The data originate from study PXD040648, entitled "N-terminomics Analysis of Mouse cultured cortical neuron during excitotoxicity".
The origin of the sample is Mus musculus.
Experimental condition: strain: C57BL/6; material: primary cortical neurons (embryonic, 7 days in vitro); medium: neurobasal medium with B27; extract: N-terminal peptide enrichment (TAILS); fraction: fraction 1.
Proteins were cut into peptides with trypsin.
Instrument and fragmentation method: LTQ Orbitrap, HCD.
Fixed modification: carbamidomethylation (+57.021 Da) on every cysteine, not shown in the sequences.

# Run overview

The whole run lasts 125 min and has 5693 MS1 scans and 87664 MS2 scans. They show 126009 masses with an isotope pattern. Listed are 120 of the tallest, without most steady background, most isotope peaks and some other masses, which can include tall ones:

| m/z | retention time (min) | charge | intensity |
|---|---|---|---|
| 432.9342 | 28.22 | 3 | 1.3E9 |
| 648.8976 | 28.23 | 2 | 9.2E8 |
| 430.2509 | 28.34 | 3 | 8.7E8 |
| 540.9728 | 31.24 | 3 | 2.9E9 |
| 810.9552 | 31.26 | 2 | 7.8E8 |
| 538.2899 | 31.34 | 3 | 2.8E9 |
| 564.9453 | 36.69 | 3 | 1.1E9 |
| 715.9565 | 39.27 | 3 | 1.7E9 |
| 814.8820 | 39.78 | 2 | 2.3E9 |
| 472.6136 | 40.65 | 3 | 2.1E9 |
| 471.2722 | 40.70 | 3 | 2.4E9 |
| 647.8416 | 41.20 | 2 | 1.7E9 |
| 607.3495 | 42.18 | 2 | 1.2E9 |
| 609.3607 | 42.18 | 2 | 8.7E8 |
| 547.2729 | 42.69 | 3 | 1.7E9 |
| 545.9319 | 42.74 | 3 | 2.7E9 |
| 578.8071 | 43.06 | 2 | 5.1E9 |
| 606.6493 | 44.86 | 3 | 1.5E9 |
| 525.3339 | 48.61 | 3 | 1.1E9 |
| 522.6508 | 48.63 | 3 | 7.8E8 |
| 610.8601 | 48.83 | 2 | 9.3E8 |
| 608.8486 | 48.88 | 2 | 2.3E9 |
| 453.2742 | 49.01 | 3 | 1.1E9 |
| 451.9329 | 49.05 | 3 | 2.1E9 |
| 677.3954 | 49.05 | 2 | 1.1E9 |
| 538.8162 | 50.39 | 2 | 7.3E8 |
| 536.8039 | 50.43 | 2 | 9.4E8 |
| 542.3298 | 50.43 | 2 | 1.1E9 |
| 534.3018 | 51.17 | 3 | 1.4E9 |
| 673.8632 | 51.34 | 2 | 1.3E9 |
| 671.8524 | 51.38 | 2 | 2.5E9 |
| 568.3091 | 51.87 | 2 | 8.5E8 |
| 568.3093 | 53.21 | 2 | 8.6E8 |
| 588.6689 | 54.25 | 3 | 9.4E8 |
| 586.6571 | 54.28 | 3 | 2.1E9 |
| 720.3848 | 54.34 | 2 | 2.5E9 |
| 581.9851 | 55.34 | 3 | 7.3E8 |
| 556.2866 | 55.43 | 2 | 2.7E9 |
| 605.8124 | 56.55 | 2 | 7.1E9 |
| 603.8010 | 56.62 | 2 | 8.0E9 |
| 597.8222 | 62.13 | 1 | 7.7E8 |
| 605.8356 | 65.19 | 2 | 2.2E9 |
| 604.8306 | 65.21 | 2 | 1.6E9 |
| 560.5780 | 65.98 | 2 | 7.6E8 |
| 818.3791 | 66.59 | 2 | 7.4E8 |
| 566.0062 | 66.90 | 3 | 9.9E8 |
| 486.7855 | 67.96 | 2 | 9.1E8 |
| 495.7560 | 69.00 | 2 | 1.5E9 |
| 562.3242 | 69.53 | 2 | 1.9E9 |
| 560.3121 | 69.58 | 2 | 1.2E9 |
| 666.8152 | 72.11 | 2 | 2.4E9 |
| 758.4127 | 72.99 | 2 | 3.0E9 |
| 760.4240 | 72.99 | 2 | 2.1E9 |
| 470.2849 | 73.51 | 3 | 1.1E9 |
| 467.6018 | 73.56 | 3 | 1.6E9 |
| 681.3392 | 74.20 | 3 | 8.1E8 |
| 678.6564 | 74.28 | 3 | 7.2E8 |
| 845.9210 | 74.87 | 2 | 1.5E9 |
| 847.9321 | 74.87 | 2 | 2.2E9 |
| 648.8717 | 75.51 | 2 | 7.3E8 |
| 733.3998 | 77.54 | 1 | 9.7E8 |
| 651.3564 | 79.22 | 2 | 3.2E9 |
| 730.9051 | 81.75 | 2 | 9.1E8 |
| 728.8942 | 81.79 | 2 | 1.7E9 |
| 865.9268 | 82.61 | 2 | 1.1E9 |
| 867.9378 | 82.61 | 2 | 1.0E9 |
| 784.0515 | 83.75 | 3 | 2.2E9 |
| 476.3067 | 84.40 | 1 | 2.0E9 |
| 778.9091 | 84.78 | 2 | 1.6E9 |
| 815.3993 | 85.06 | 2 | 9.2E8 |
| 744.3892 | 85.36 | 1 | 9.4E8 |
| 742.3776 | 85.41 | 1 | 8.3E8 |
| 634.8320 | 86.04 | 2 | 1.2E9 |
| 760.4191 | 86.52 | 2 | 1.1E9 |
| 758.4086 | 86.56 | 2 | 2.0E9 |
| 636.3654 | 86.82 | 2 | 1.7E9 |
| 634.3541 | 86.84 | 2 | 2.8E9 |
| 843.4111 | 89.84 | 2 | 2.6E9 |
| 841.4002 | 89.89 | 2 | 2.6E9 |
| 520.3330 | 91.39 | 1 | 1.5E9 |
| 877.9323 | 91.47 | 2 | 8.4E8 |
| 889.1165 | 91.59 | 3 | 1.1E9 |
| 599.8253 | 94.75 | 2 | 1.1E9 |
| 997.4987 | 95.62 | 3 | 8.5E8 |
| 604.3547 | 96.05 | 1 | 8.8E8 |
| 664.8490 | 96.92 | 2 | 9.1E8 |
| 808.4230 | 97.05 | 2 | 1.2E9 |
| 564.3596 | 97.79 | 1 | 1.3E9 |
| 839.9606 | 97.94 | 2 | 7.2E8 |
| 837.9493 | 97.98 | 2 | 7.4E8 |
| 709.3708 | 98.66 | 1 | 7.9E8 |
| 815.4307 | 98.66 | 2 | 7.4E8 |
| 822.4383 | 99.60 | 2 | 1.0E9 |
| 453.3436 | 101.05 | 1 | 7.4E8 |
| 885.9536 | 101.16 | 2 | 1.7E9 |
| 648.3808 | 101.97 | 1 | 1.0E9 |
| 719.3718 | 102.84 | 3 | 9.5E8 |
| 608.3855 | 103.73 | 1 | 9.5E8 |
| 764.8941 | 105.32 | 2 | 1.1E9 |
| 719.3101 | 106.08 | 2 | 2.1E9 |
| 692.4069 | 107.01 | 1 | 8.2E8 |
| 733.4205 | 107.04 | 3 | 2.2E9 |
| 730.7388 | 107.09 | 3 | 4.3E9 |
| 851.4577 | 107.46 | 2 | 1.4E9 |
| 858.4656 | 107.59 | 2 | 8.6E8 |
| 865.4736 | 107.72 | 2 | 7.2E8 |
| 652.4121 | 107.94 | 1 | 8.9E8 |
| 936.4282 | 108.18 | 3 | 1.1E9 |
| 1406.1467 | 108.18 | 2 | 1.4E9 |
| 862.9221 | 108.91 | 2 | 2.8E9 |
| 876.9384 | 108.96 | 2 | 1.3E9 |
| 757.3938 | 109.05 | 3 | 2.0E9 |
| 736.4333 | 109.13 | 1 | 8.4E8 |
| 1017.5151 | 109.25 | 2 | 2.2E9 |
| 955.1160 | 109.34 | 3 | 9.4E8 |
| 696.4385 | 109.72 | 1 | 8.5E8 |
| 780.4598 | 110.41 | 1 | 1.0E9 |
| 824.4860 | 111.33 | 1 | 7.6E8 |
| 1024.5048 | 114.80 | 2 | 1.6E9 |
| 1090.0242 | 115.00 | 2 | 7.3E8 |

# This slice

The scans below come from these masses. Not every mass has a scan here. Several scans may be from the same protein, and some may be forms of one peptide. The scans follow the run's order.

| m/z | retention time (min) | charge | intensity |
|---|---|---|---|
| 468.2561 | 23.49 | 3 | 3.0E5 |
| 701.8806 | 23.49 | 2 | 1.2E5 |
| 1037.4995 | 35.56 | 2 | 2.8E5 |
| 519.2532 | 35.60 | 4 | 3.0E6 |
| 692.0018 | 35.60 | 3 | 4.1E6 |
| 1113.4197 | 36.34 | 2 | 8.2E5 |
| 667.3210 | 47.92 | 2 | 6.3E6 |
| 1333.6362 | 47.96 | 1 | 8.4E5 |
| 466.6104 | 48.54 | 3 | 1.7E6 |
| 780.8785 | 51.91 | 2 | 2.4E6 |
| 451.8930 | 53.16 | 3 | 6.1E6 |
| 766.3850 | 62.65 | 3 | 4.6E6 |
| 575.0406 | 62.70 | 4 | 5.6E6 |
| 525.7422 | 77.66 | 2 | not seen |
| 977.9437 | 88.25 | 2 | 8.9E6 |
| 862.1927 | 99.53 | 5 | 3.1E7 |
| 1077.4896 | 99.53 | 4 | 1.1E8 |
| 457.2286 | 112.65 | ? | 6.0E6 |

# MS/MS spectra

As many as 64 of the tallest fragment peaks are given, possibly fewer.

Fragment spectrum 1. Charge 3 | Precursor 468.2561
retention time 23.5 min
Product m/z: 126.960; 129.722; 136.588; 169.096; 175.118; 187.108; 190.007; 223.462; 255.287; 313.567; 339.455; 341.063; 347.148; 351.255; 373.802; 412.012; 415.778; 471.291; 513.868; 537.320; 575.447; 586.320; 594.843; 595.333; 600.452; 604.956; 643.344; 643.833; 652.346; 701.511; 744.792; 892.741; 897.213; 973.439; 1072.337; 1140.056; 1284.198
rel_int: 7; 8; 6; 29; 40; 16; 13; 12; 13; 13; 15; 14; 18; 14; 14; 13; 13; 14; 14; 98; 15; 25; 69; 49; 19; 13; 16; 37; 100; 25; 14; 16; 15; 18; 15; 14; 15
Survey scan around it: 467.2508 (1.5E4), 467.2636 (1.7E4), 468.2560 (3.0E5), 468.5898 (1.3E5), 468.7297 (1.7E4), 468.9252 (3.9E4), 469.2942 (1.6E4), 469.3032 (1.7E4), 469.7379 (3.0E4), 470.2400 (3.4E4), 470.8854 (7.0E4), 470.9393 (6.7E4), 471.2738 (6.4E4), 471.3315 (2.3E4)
Candidate peptides:
1. VDDNEETIK(me2)K(me2)R	85%
From: Adenylate kinase isoenzyme 1 (Ak1, Q9R0Y5)
Annotated peaks:
y10++: 652.346
y8++: 537.320
y9++: 594.843
y1: 175.118
y10-NH3++: 643.833
y5: 701.511
y9-NH3++: 586.320
y4: 600.452
y10-H2O++: 643.344
a2: 187.108
y5++: 351.255
y7-H2O++: 471.291
y6++: 415.778

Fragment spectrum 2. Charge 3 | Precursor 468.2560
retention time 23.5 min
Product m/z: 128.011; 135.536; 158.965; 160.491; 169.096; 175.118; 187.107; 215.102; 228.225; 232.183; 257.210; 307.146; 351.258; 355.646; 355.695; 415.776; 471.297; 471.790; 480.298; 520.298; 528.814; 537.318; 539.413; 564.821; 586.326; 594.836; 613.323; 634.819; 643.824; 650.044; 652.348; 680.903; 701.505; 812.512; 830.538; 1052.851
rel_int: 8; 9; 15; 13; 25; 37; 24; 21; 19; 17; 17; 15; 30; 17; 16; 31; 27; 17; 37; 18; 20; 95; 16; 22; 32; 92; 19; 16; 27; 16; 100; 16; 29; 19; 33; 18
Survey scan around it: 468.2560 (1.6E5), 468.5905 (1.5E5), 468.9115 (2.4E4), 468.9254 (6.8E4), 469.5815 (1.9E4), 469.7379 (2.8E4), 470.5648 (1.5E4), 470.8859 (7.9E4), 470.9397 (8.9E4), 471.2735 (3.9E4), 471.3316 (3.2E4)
Same precursor as scan 1 and at about the same time. Recurring here: scan 1's y1, y5, y5++, y6++, y8++, y9++ and y10++.
Candidate peptides:
1. VDDNEETIK(me2)K(me2)R	85%
From: Adenylate kinase isoenzyme 1 (Ak1, Q9R0Y5)
Annotated peaks:
y10++: 652.348
y8++: 537.318
y9++: 594.836
y1: 175.118
y7++: 480.298
y6: 830.538
y9-NH3++: 586.326
y6++: 415.776
y5++: 351.258
y5: 701.505
y10-NH3++: 643.824
y7-H2O++: 471.297
a2: 187.107
b2: 215.102
y8-NH3++: 528.814
y7-NH3++: 471.790

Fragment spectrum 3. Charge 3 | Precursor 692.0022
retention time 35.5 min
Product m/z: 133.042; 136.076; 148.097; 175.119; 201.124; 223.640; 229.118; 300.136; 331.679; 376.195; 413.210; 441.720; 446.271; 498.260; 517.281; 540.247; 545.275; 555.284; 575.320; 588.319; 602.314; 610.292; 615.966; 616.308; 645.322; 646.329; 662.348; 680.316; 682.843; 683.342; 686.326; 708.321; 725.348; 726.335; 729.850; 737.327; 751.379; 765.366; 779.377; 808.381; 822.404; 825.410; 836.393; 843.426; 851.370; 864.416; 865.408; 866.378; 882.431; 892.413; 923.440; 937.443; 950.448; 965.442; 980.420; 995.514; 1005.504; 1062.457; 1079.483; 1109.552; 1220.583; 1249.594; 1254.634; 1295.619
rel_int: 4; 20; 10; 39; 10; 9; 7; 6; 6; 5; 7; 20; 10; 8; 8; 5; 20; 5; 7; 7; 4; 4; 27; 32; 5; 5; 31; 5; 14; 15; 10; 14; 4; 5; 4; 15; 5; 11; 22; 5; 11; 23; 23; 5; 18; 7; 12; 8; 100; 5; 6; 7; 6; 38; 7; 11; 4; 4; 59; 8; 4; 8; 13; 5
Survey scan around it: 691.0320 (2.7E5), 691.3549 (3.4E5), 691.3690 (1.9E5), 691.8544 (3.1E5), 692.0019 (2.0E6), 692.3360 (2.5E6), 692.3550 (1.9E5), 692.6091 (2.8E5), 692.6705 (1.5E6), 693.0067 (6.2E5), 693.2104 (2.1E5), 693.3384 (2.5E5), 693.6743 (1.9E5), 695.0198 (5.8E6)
Candidate peptides:
1. VECK(me2)AYGENIGYSEK(me2)DR	90%
From: Sodium/potassium-transporting ATPase subunit beta-1 (Atp1b1, P14094)
Annotated peaks:
y7: 882.431
b9: 1079.483
y1: 175.119
b8: 965.442
b5: 616.308
y5: 662.348
y15+++: 615.966
b7: 836.393
y6: 825.410
b6: 779.377
Y immonium: 136.076
b4: 545.275
y7++: 441.720
y7-NH3: 865.408
y13++: 765.366
y8: 995.514
a2: 201.124
precursor-NH3+++: 686.326
y3: 446.271
y3++: 223.640
b11: 1249.594
a4: 517.281
y8++: 498.260
y9: 1109.552
y6++: 413.210
a8: 937.443
y7-H2O: 864.416
b2: 229.118
a5: 588.319
y4: 575.320
y15++: 923.440
y5++: 331.679
b16++: 950.448
y6-NH3: 808.381
b9++: 540.247
y11: 1295.619
y9++: 555.284
a6: 751.379
y14++: 843.426
y5-NH3: 645.322
b9-NH3: 1062.457
C(cam) immonium: 133.042
y12++: 729.850
y10-H2O: 1220.583

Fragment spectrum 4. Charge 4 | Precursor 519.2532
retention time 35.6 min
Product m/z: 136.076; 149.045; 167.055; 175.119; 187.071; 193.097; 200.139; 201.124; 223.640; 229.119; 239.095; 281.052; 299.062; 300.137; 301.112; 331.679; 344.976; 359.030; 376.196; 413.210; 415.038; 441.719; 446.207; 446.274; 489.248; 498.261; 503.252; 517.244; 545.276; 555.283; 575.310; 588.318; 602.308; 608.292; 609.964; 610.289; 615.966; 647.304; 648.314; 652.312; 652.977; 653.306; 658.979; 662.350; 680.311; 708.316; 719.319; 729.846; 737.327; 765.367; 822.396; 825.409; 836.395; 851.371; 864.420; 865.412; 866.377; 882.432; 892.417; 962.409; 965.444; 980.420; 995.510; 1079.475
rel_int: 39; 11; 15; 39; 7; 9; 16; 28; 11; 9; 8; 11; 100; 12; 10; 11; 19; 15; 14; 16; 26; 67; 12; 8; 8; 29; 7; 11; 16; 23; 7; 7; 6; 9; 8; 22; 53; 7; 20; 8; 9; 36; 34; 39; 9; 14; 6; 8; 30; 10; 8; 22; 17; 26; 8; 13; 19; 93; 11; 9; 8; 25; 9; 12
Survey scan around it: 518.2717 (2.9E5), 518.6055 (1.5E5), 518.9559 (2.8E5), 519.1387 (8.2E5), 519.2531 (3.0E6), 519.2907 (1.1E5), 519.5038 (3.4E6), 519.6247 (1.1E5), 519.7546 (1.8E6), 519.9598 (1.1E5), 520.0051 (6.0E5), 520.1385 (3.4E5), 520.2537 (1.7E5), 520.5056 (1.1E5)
Same neutral mass as scan 3, at another charge and at about the same time. Shared peaks include scan 3's y7, y7++, y8, y8++, y9++, y12++, y13++ and y15+++.
Candidate peptides:
1. VECK(me2)AYGENIGYSEK(me2)DR	90%
From: Sodium/potassium-transporting ATPase subunit beta-1 (Atp1b1, P14094)
Annotated peaks:
y7: 882.432
y7++: 441.719
y15+++: 615.966
Y immonium: 136.076
y1: 175.119
y5: 662.350
y16+++: 658.979
y8++: 498.261
a2: 201.124
y9++: 555.283
y6: 825.409
y11++: 648.314
b7: 836.395
y6++: 413.210
b4: 545.276
y7-NH3: 865.412
int(ECK(me2)): 446.207
b9: 1079.475
y3++: 223.640
int(ECK(me2)A): 517.244
y5++: 331.679
int(GEN): 301.112
y13++: 765.367
y8: 995.510
b2: 229.119
y3: 446.274
y7-H2O: 864.420
y12++: 729.846
b8: 965.444
int(GE): 187.071
y4: 575.310

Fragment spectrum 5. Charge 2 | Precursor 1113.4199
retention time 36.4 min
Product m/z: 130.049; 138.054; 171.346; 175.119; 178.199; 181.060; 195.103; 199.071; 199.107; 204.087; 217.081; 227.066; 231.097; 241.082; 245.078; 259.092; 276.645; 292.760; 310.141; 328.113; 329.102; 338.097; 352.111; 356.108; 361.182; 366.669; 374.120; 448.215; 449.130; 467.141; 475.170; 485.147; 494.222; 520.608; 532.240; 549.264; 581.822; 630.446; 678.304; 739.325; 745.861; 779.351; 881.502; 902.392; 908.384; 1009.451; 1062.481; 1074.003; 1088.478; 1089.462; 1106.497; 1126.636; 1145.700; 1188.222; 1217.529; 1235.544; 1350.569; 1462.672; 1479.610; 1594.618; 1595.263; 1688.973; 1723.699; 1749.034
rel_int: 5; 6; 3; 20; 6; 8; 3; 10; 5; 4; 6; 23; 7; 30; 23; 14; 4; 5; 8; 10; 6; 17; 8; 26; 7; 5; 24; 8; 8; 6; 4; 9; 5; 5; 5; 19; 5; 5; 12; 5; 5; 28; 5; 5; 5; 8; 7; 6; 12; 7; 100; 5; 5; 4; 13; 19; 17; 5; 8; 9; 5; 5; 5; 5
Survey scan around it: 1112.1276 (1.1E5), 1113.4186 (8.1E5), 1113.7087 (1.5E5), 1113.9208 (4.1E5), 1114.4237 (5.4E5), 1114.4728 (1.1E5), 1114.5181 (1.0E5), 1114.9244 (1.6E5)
Candidate peptides:
1. EDEEEDEDEPTETETSGER	99%
From: Proline-rich AKT1 substrate 1 (Akt1s1, Q9D1F4)
Annotated peaks:
y10: 1106.497
int(EE-H2O): 241.082
y7: 779.351
b3-H2O: 356.108
b3: 374.120
b2: 245.078
b2-H2O: 227.066
y1: 175.119
y5: 549.264
y11: 1235.544
y12: 1350.569
int(EE): 259.092
y11-H2O: 1217.529
y6: 678.304
y10-H2O: 1088.478
y14: 1594.618
b4-H2O: 485.147
y13: 1479.610
y9: 1009.451
y4: 448.215
int(TE): 231.097
y3: 361.182
y10-NH3: 1089.462
a2: 217.081
y15: 1723.699
int(PT): 199.107
y8: 908.384
y5-NH3: 532.240

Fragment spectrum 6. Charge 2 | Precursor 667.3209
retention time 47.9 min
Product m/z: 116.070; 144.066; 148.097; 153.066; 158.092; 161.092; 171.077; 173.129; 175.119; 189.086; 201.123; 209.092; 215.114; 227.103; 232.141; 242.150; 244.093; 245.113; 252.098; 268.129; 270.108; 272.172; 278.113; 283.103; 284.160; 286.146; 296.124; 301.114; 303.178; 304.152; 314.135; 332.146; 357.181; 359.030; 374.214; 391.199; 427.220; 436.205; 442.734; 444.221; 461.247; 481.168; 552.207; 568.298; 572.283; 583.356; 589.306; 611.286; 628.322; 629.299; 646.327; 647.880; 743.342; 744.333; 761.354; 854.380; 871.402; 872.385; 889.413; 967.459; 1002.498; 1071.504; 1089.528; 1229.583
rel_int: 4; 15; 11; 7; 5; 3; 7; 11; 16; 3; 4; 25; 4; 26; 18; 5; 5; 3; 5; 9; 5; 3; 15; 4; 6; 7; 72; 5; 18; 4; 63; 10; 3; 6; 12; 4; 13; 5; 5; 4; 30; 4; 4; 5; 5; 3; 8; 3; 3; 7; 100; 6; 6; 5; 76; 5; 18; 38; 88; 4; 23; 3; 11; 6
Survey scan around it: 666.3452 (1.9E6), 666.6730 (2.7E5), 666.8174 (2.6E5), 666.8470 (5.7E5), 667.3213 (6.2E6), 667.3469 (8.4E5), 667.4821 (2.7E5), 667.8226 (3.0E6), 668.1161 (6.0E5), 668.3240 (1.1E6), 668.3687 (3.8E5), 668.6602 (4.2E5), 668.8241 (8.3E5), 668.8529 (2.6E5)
Candidate peptides:
1. (ac)-TTSLQDGQSAAGR	99%
From: Growth factor receptor-bound protein 14 (Grb14, Q9JLM9)
Annotated peaks:
y7: 646.327
y9: 889.413
y8: 761.354
b3-H2O: 314.135
y9-NH3: 872.385
y5: 461.247
b2-H2O: 227.103
y10: 1002.498
y3: 303.178
y9-H2O: 871.402
y2: 232.141
y1: 175.119
b1: 144.066
b4-H2O: 427.220
y4: 374.214
int(SL-CO): 173.129
y11: 1089.528
b3: 332.146
y6: 589.306
y7-NH3: 629.299
int(TS-H2O): 171.077
y8-H2O: 743.342
int(QDG): 301.114
y9-H2O++: 436.205
int(QD): 244.093
int(LQ): 242.150
y1-NH3: 158.092
y8-NH3: 744.333
y6-NH3: 572.283
int(SL): 201.123
a3: 304.152
y2-NH3: 215.114
a1: 116.070
y5-NH3: 444.221
int(TS): 189.086
b2: 245.113
int(TS-CO): 161.092
y7-H2O: 628.322

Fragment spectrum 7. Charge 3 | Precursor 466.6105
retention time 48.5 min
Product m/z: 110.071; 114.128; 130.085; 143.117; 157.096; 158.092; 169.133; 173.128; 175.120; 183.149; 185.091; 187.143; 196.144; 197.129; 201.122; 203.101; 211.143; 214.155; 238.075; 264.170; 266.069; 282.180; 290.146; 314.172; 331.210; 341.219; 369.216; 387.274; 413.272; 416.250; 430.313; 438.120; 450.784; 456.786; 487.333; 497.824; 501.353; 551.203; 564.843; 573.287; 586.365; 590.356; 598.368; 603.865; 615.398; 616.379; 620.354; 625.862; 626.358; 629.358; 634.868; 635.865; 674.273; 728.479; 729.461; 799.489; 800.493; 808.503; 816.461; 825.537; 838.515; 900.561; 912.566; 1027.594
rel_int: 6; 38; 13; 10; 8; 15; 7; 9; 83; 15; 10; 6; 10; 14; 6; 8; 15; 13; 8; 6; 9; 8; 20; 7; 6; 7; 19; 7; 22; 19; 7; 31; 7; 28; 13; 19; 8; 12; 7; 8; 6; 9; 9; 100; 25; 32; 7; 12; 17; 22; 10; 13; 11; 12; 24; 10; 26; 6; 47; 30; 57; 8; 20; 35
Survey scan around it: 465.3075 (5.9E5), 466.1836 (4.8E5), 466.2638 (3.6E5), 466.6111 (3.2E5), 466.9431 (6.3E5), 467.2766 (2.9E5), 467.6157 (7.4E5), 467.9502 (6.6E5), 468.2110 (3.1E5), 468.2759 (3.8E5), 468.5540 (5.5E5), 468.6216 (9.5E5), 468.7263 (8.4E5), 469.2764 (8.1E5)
Candidate peptides:
1. (me2)-TQIDSPLNAK(me2)VR	90%
From: Vascular cell adhesion protein 1 (Vcam1, P29533)
Annotated peaks:
y1: 175.120
y9: 1027.594
y7: 825.537
y8++: 456.786
y5: 615.398
y7++: 413.272
y8: 912.566
y11-NH3++: 626.358
y1-NH3: 158.092
b1: 130.085
y11-H2O++: 625.862
y6: 728.479
y11++: 634.868
y5-NH3: 598.368
y4: 501.353
b5: 573.287
y3: 430.313
y7-NH3: 808.503

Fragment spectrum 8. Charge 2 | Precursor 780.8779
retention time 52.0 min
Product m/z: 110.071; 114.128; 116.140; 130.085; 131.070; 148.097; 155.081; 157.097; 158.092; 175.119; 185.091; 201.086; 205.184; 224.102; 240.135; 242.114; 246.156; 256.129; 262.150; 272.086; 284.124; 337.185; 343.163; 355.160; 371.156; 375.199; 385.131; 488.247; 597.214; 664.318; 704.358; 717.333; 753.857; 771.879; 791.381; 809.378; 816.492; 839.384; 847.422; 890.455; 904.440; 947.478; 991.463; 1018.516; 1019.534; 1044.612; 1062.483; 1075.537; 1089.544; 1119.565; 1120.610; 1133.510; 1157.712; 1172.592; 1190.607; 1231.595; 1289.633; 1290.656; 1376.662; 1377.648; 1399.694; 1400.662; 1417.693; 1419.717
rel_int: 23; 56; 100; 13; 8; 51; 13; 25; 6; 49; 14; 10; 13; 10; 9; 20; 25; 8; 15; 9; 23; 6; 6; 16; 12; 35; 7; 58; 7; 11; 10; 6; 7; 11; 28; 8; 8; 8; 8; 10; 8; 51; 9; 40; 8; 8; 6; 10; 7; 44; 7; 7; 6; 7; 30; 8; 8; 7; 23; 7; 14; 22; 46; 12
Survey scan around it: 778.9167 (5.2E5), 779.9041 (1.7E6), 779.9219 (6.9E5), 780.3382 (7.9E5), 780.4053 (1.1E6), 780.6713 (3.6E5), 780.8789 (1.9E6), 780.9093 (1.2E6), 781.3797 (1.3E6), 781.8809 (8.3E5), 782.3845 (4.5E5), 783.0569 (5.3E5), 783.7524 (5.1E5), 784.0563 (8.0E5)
Candidate peptides:
1. SPGEATAGVSTLDEAR	99%
From: Lysine-specific demethylase 4B (Kdm4b, Q91VY5)
Annotated peaks:
y9: 947.478
y1: 175.119
y11: 1119.565
y10: 1018.516
y3: 375.199
y12: 1190.607
a2: 157.097
y2: 246.156
int(PGE): 284.124
y14: 1376.662
b3: 242.114
int(PGEA): 355.160
b2: 185.091
b4: 371.156
precursor-H2O++: 771.879
y8: 890.455
b3-H2O: 224.102
y6: 704.358
b10-H2O: 839.384
y12-H2O: 1172.592
a4: 343.163
y1-NH3: 158.092

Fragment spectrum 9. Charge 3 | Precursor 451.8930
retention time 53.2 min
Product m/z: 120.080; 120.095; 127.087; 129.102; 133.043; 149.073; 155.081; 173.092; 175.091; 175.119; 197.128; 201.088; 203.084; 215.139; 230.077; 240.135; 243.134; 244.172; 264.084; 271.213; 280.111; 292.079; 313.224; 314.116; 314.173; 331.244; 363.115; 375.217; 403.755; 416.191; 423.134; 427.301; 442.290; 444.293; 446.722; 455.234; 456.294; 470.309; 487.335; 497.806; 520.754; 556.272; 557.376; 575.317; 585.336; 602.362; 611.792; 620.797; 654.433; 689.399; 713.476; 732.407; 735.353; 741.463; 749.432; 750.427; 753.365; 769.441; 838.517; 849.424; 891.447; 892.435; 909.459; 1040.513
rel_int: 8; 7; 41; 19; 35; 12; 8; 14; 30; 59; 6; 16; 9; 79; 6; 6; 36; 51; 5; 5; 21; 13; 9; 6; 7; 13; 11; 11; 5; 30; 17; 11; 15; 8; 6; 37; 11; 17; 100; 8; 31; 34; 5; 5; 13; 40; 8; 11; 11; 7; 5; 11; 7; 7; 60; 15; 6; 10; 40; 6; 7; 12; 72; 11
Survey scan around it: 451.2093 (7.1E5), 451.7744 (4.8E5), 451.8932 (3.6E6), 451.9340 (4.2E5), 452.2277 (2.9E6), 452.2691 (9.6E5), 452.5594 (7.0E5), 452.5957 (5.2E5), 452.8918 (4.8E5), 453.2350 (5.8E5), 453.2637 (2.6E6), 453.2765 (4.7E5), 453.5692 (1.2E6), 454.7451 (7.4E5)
Candidate peptides:
1. LEAMCFDGVK(me2)R	90%
From: Eukaryotic translation initiation factor 1A, X-chromosomal (Eif1ax, Q8BMJ3)
Annotated peaks:
y4: 487.335
a2: 215.139
y7: 909.459
y6: 749.432
y1: 175.119
y4++: 244.172
y5: 602.362
y7++: 455.234
b2: 243.134
C(cam) immonium: 133.043
y9++: 556.272
y8++: 520.754
int(AM-CO): 175.091
y4-NH3: 470.309
int(CFD): 423.134
int(EA): 201.088
int(EA-CO): 173.092
y2: 331.244
int(MC): 292.079
y5-NH3: 585.336
y7-NH3: 892.435
y6-NH3: 732.407
y10++: 620.797
y6++: 375.217
y8: 1040.513
int(AMC): 363.115
int(AM): 203.084
int(GVK(me2)): 313.224
y10-H2O++: 611.792
F immonium: 120.080
y7-H2O: 891.447
b3: 314.173
y7-NH3++: 446.722
int(MC-CO): 264.084

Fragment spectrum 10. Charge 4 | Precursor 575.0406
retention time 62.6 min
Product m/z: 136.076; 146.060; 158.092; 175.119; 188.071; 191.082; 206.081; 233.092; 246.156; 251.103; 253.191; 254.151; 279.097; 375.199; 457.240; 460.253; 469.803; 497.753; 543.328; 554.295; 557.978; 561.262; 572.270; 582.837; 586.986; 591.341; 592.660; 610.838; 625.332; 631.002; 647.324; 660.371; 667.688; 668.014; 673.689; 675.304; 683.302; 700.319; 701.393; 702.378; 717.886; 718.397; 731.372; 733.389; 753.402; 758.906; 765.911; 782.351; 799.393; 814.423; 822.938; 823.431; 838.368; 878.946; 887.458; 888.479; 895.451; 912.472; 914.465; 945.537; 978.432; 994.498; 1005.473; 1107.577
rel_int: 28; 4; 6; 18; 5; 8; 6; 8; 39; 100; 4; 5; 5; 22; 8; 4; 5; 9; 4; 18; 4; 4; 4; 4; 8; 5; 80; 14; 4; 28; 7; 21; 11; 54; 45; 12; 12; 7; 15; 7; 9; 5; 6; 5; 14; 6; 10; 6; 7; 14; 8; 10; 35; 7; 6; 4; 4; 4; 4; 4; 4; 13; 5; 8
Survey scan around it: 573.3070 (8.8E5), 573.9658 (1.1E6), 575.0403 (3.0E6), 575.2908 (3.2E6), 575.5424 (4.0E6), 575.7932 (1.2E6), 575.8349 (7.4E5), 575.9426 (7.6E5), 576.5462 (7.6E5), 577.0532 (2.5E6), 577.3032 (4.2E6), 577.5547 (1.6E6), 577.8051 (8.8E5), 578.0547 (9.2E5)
Candidate peptides:
1. DYQDNK(me2)ADVILK(me2)YNADEAR	85%
From: Eukaryotic translation initiation factor 1A, X-chromosomal (Eif1ax, Q8BMJ3) (or a close relative)
Annotated peaks:
a2: 251.103
y15+++: 592.660
y17+++: 673.689
y2: 246.156
y7: 838.368
Y immonium: 136.076
y16+++: 631.002
y3: 375.199
y11++: 660.371
y1: 175.119
y9++: 554.295
y10++: 610.838
y13++: 753.402
y8: 994.498
y6: 675.304
y12++: 717.886
y8++: 497.753
int(DNK(me2)A): 457.240
y9: 1107.577
y1-NH3: 158.092
b2: 279.097
b15-H2O++: 895.451
y5: 561.262
y15++: 888.479

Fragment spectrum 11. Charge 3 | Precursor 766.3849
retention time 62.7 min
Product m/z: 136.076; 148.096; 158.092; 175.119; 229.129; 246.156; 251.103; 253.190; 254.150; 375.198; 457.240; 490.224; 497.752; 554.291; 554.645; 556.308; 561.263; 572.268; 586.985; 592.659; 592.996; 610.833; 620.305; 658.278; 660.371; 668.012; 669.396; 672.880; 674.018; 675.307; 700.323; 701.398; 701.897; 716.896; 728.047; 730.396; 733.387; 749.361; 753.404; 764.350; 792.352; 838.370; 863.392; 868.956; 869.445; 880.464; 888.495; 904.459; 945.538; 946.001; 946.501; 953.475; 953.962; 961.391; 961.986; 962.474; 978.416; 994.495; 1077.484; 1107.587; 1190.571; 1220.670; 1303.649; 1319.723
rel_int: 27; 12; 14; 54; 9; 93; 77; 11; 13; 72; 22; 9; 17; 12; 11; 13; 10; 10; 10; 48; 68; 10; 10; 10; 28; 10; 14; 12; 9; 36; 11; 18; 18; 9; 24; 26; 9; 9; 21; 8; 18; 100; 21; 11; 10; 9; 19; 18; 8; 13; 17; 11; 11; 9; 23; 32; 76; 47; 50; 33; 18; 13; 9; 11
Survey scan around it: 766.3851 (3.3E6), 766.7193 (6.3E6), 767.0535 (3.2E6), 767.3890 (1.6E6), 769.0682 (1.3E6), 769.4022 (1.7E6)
Same neutral mass as scan 10, at another charge and at about the same time. The peaks in common include scan 10's y8, y8++, y9, y9++, y10++, y11++, y13++ and y15++.
Candidate peptides:
1. DYQDNK(me2)ADVILK(me2)YNADEAR	85%
From: Eukaryotic translation initiation factor 1A, X-chromosomal (Eif1ax, Q8BMJ3) (or a close relative)
Annotated peaks:
y7: 838.370
y2: 246.156
a2: 251.103
b8: 978.416
y3: 375.198
y1: 175.119
b9: 1077.484
y8: 994.495
y6: 675.307
y9: 1107.587
y11++: 660.371
Y immonium: 136.076
b12++: 730.396
y18+++: 728.047
b16++: 961.986
int(DNK(me2)A): 457.240
y13++: 753.404
b7: 863.392
y15++: 888.495
b10: 1190.571
b6: 792.352
b15++: 904.459
y16++ isotope: 946.501
y8++: 497.752
y1-NH3: 158.092
y16++: 946.001
y10: 1220.670
y9++: 554.291
y11: 1319.723
b16-NH3++: 953.475
b14++: 868.956
y5: 561.263
y10++: 610.833
y6-NH3: 658.278
y2-NH3: 229.129
b11: 1303.649
b8-NH3: 961.391
y4: 490.224

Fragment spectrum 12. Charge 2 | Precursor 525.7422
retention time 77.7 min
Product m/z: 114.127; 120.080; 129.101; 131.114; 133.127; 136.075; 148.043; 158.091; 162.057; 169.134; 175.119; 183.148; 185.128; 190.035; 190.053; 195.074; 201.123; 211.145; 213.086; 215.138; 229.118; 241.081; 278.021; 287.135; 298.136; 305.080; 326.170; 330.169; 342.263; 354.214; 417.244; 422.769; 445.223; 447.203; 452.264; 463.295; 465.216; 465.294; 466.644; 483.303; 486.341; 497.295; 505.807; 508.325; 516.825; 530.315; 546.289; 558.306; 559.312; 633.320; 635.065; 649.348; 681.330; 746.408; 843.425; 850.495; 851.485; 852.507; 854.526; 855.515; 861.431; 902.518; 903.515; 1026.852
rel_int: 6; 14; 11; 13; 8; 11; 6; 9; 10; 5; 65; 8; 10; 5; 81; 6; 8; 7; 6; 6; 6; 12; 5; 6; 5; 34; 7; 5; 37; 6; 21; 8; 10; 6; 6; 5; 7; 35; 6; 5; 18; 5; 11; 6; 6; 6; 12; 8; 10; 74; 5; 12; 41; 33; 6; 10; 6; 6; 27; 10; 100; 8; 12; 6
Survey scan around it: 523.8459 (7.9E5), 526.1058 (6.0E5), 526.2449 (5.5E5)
Candidate peptides:
1. (ac)-M(ox)DLSELER	99%
From: Ribonuclease H2 subunit A (Rnaseh2a, Q9CWY8)
Annotated peaks:
y7: 861.431
b1: 190.053
y5: 633.320
y1: 175.119
b2: 305.080
y6: 746.408
y3: 417.244
b2-CH4SO: 241.081
y4: 546.289
a1: 162.057
y1-NH3: 158.091
int(LS): 201.123
y2-NH3: 287.135
int(DL): 229.118
y7-H2O: 843.425

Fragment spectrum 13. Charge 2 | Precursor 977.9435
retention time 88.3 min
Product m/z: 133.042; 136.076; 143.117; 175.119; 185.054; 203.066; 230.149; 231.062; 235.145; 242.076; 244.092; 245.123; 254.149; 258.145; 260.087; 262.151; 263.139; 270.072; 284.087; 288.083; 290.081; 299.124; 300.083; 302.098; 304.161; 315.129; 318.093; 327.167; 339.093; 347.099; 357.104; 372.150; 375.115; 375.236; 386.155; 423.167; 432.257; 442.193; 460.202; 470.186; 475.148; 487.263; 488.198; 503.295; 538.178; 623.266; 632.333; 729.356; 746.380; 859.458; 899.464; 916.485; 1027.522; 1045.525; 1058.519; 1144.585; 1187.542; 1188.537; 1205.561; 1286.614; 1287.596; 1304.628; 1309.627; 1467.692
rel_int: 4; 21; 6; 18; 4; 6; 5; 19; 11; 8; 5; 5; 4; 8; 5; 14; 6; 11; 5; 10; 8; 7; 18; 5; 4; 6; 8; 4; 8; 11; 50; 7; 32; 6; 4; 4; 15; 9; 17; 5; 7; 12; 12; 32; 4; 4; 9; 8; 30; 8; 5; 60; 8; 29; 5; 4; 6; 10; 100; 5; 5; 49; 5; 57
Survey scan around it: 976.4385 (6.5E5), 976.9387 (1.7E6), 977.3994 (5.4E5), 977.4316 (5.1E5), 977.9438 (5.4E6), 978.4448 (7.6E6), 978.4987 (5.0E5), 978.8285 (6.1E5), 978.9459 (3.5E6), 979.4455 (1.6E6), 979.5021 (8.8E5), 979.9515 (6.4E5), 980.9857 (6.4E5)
Candidate peptides:
1. DDSGIYVCEGINEAGISR	99%
From: Vascular cell adhesion protein 1 (Vcam1, P29533)
Annotated peaks:
y11: 1205.561
y9: 916.485
y13: 1467.692
b4-H2O: 357.104
y12: 1304.628
b4: 375.115
y5: 503.295
y7: 746.380
y10: 1045.525
Y immonium: 136.076
b2: 231.062
b3-H2O: 300.083
y1: 175.119
a5: 460.202
y4: 432.257
y2: 262.151
b5: 488.198
int(YV-CO): 235.145
y11-NH3: 1188.537
y6: 632.333
y10-H2O: 1027.522
int(SGI): 258.145
b3: 318.093
int(DSG-H2O): 242.076
y7-NH3: 729.356
y8: 859.458
int(CE): 290.081
int(NEAG): 372.150
a2: 203.066
y3: 375.236
int(NEA): 315.129
y11-H2O: 1187.542
int(YV): 263.139
b5-H2O: 470.186
y9-NH3: 899.464
int(DSG): 260.087
y12-H2O: 1286.614
y2-NH3: 245.123
int(NE): 244.092
y12-NH3: 1287.596
C(cam) immonium: 133.042
int(YVC): 423.167

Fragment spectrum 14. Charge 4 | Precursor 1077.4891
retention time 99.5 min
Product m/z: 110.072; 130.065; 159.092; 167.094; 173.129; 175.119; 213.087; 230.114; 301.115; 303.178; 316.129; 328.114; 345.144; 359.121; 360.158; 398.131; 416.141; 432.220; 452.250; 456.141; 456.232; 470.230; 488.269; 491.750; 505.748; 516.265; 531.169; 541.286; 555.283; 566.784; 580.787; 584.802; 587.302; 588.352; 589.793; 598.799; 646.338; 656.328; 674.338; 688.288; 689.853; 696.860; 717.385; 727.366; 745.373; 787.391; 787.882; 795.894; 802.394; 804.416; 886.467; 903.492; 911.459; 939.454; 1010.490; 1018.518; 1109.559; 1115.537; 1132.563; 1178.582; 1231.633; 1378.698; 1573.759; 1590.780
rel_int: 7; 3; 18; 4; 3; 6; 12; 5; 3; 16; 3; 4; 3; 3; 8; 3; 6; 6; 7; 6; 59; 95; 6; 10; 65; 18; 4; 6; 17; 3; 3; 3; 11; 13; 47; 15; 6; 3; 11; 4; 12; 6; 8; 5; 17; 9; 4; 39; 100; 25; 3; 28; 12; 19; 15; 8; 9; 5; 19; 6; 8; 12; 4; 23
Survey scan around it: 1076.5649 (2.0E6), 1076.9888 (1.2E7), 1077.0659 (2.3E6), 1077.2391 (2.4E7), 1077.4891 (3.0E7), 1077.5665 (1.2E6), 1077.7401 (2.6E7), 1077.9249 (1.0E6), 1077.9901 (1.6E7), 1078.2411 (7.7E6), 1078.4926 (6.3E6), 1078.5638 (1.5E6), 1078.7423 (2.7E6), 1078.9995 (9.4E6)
Candidate peptides:
1. (me2)-M(ox)WK(me2)ASAGHAVSITQDDGGADDWETDPDFVNDVSEK(me2)EQR	40%
From: Src substrate cortactin (Cttn, Q60598), if the peptide is right
Annotated peaks:
y13++: 795.894
y7: 903.492
b7: 804.416
y13: 1590.780
y9: 1132.563
W immonium: 159.092
y2: 303.178
y4: 588.352
y11++: 689.853
y11: 1378.698
int(PDF): 360.158
y5: 717.385
y8: 1018.518
y10: 1231.633
y7++: 452.250
H immonium: 110.072
y1: 175.119
int(QDDG): 416.141
y3: 432.220
int(ASA): 230.114
y9-NH3: 1115.537
int(DPD): 328.114
y13-NH3: 1573.759
int(TQD): 345.144
int(QDD): 359.121
y9++: 566.784
int(DGGA): 301.115
y7-NH3: 886.467

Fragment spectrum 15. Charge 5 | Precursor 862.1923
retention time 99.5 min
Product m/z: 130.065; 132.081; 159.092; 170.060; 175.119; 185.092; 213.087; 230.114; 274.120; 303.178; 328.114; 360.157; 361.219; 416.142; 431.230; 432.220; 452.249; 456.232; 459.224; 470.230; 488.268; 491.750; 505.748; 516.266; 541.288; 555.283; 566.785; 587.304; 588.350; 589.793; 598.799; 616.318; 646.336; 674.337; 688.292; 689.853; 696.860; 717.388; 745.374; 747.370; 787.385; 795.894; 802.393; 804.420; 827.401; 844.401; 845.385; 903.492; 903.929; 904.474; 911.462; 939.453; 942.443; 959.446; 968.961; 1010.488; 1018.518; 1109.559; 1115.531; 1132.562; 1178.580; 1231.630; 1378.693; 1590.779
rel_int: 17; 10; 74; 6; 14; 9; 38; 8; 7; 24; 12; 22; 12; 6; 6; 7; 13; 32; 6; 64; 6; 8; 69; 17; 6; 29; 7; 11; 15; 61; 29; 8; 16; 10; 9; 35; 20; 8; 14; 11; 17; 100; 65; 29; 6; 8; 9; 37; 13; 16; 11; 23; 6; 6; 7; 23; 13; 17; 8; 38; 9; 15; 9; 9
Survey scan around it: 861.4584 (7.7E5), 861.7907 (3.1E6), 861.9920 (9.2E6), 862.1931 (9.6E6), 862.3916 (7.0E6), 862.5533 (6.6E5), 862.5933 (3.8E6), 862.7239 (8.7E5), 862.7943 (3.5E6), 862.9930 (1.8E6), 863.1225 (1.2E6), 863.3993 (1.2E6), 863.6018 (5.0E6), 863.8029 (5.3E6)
Candidate peptides:
1. (me2)-M(ox)WK(me2)ASAGHAVSITQDDGGADDWETDPDFVNDVSEK(me2)EQR	40%
From: Src substrate cortactin (Cttn, Q60598), if the peptide is right
Annotated peaks:
y13++: 795.894
W immonium: 159.092
int(DP): 213.087
y9: 1132.562
y7: 903.492
y11++: 689.853
y2: 303.178
int(PDF): 360.157
b7-NH3: 787.385
y4: 588.350
y10: 1231.630
y1: 175.119
y7++: 452.249
y15++: 903.929
y8: 1018.518
int(DPD): 328.114
y12++: 747.370
y11: 1378.693
int(DP-CO): 185.092
int(PDFVND): 688.292
y13: 1590.779
int(TQ): 230.114
y5: 717.388
y10++: 616.318
y9-NH3: 1115.531
y14-H2O++: 844.401
y3: 432.220
y9++: 566.785
y16-H2O++: 959.446
int(PDFV): 459.224
int(QDDG): 416.142

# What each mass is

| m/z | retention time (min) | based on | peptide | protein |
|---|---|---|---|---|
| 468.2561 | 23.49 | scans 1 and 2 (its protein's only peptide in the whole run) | VDDNEETIK(me2)K(me2)R | Ak1 (rests on one peptide) |
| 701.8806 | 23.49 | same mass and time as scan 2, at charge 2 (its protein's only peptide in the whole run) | VDDNEETIK(me2)K(me2)R | Ak1 (rests on one peptide) |
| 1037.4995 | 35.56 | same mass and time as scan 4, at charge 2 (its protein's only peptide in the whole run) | VECK(me2)AYGENIGYSEK(me2)DR | Atp1b1 (rests on one peptide) |
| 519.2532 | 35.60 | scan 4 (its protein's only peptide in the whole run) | VECK(me2)AYGENIGYSEK(me2)DR | Atp1b1 (rests on one peptide) |
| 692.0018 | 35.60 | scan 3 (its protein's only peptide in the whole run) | VECK(me2)AYGENIGYSEK(me2)DR | Atp1b1 (rests on one peptide) |
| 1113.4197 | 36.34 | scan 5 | EDEEEDEDEPTETETSGER | Akt1s1 |
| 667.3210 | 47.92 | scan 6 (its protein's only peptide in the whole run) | (ac)-TTSLQDGQSAAGR | Grb14 (rests on one peptide) |
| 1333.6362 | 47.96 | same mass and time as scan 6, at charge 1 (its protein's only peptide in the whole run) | (ac)-TTSLQDGQSAAGR | Grb14 (rests on one peptide) |
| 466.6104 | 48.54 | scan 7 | (me2)-TQIDSPLNAK(me2)VR | Vcam1 |
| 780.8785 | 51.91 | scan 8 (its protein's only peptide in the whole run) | SPGEATAGVSTLDEAR | Kdm4b (rests on one peptide) |
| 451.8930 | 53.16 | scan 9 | LEAMCFDGVK(me2)R | Eif1ax |
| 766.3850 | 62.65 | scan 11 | DYQDNK(me2)ADVILK(me2)YNADEAR | Eif1ax (or a close relative) |
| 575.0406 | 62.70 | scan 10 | DYQDNK(me2)ADVILK(me2)YNADEAR | Eif1ax (or a close relative) |
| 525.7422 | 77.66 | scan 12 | (ac)-M(ox)DLSELER | Rnaseh2a |
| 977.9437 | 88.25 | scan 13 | DDSGIYVCEGINEAGISR | Vcam1 |
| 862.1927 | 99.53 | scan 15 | (me2)-M(ox)WK(me2)ASAGHAVSITQDDGGADDWETDPDFVNDVSEK(me2)EQR (only a guess) | Cttn, if the peptide is right |
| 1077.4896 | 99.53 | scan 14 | (me2)-M(ox)WK(me2)ASAGHAVSITQDDGGADDWETDPDFVNDVSEK(me2)EQR (only a guess) | Cttn, if the peptide is right |
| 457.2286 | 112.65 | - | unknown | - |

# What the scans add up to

- Scans 7 and 13: 2 peptides of Vascular cell adhesion protein 1 (Vcam1, P29533). These scans cover residues 61-72 and 572-589 of its 739 residues.
- Scans 9, 10 and 11: 2 peptides of Eukaryotic translation initiation factor 1A, X-chromosomal (Eif1ax, Q8BMJ3). These scans cover residues 47-57 and 83-101 of its 144 residues. 1 of the peptides could also come from a close relative.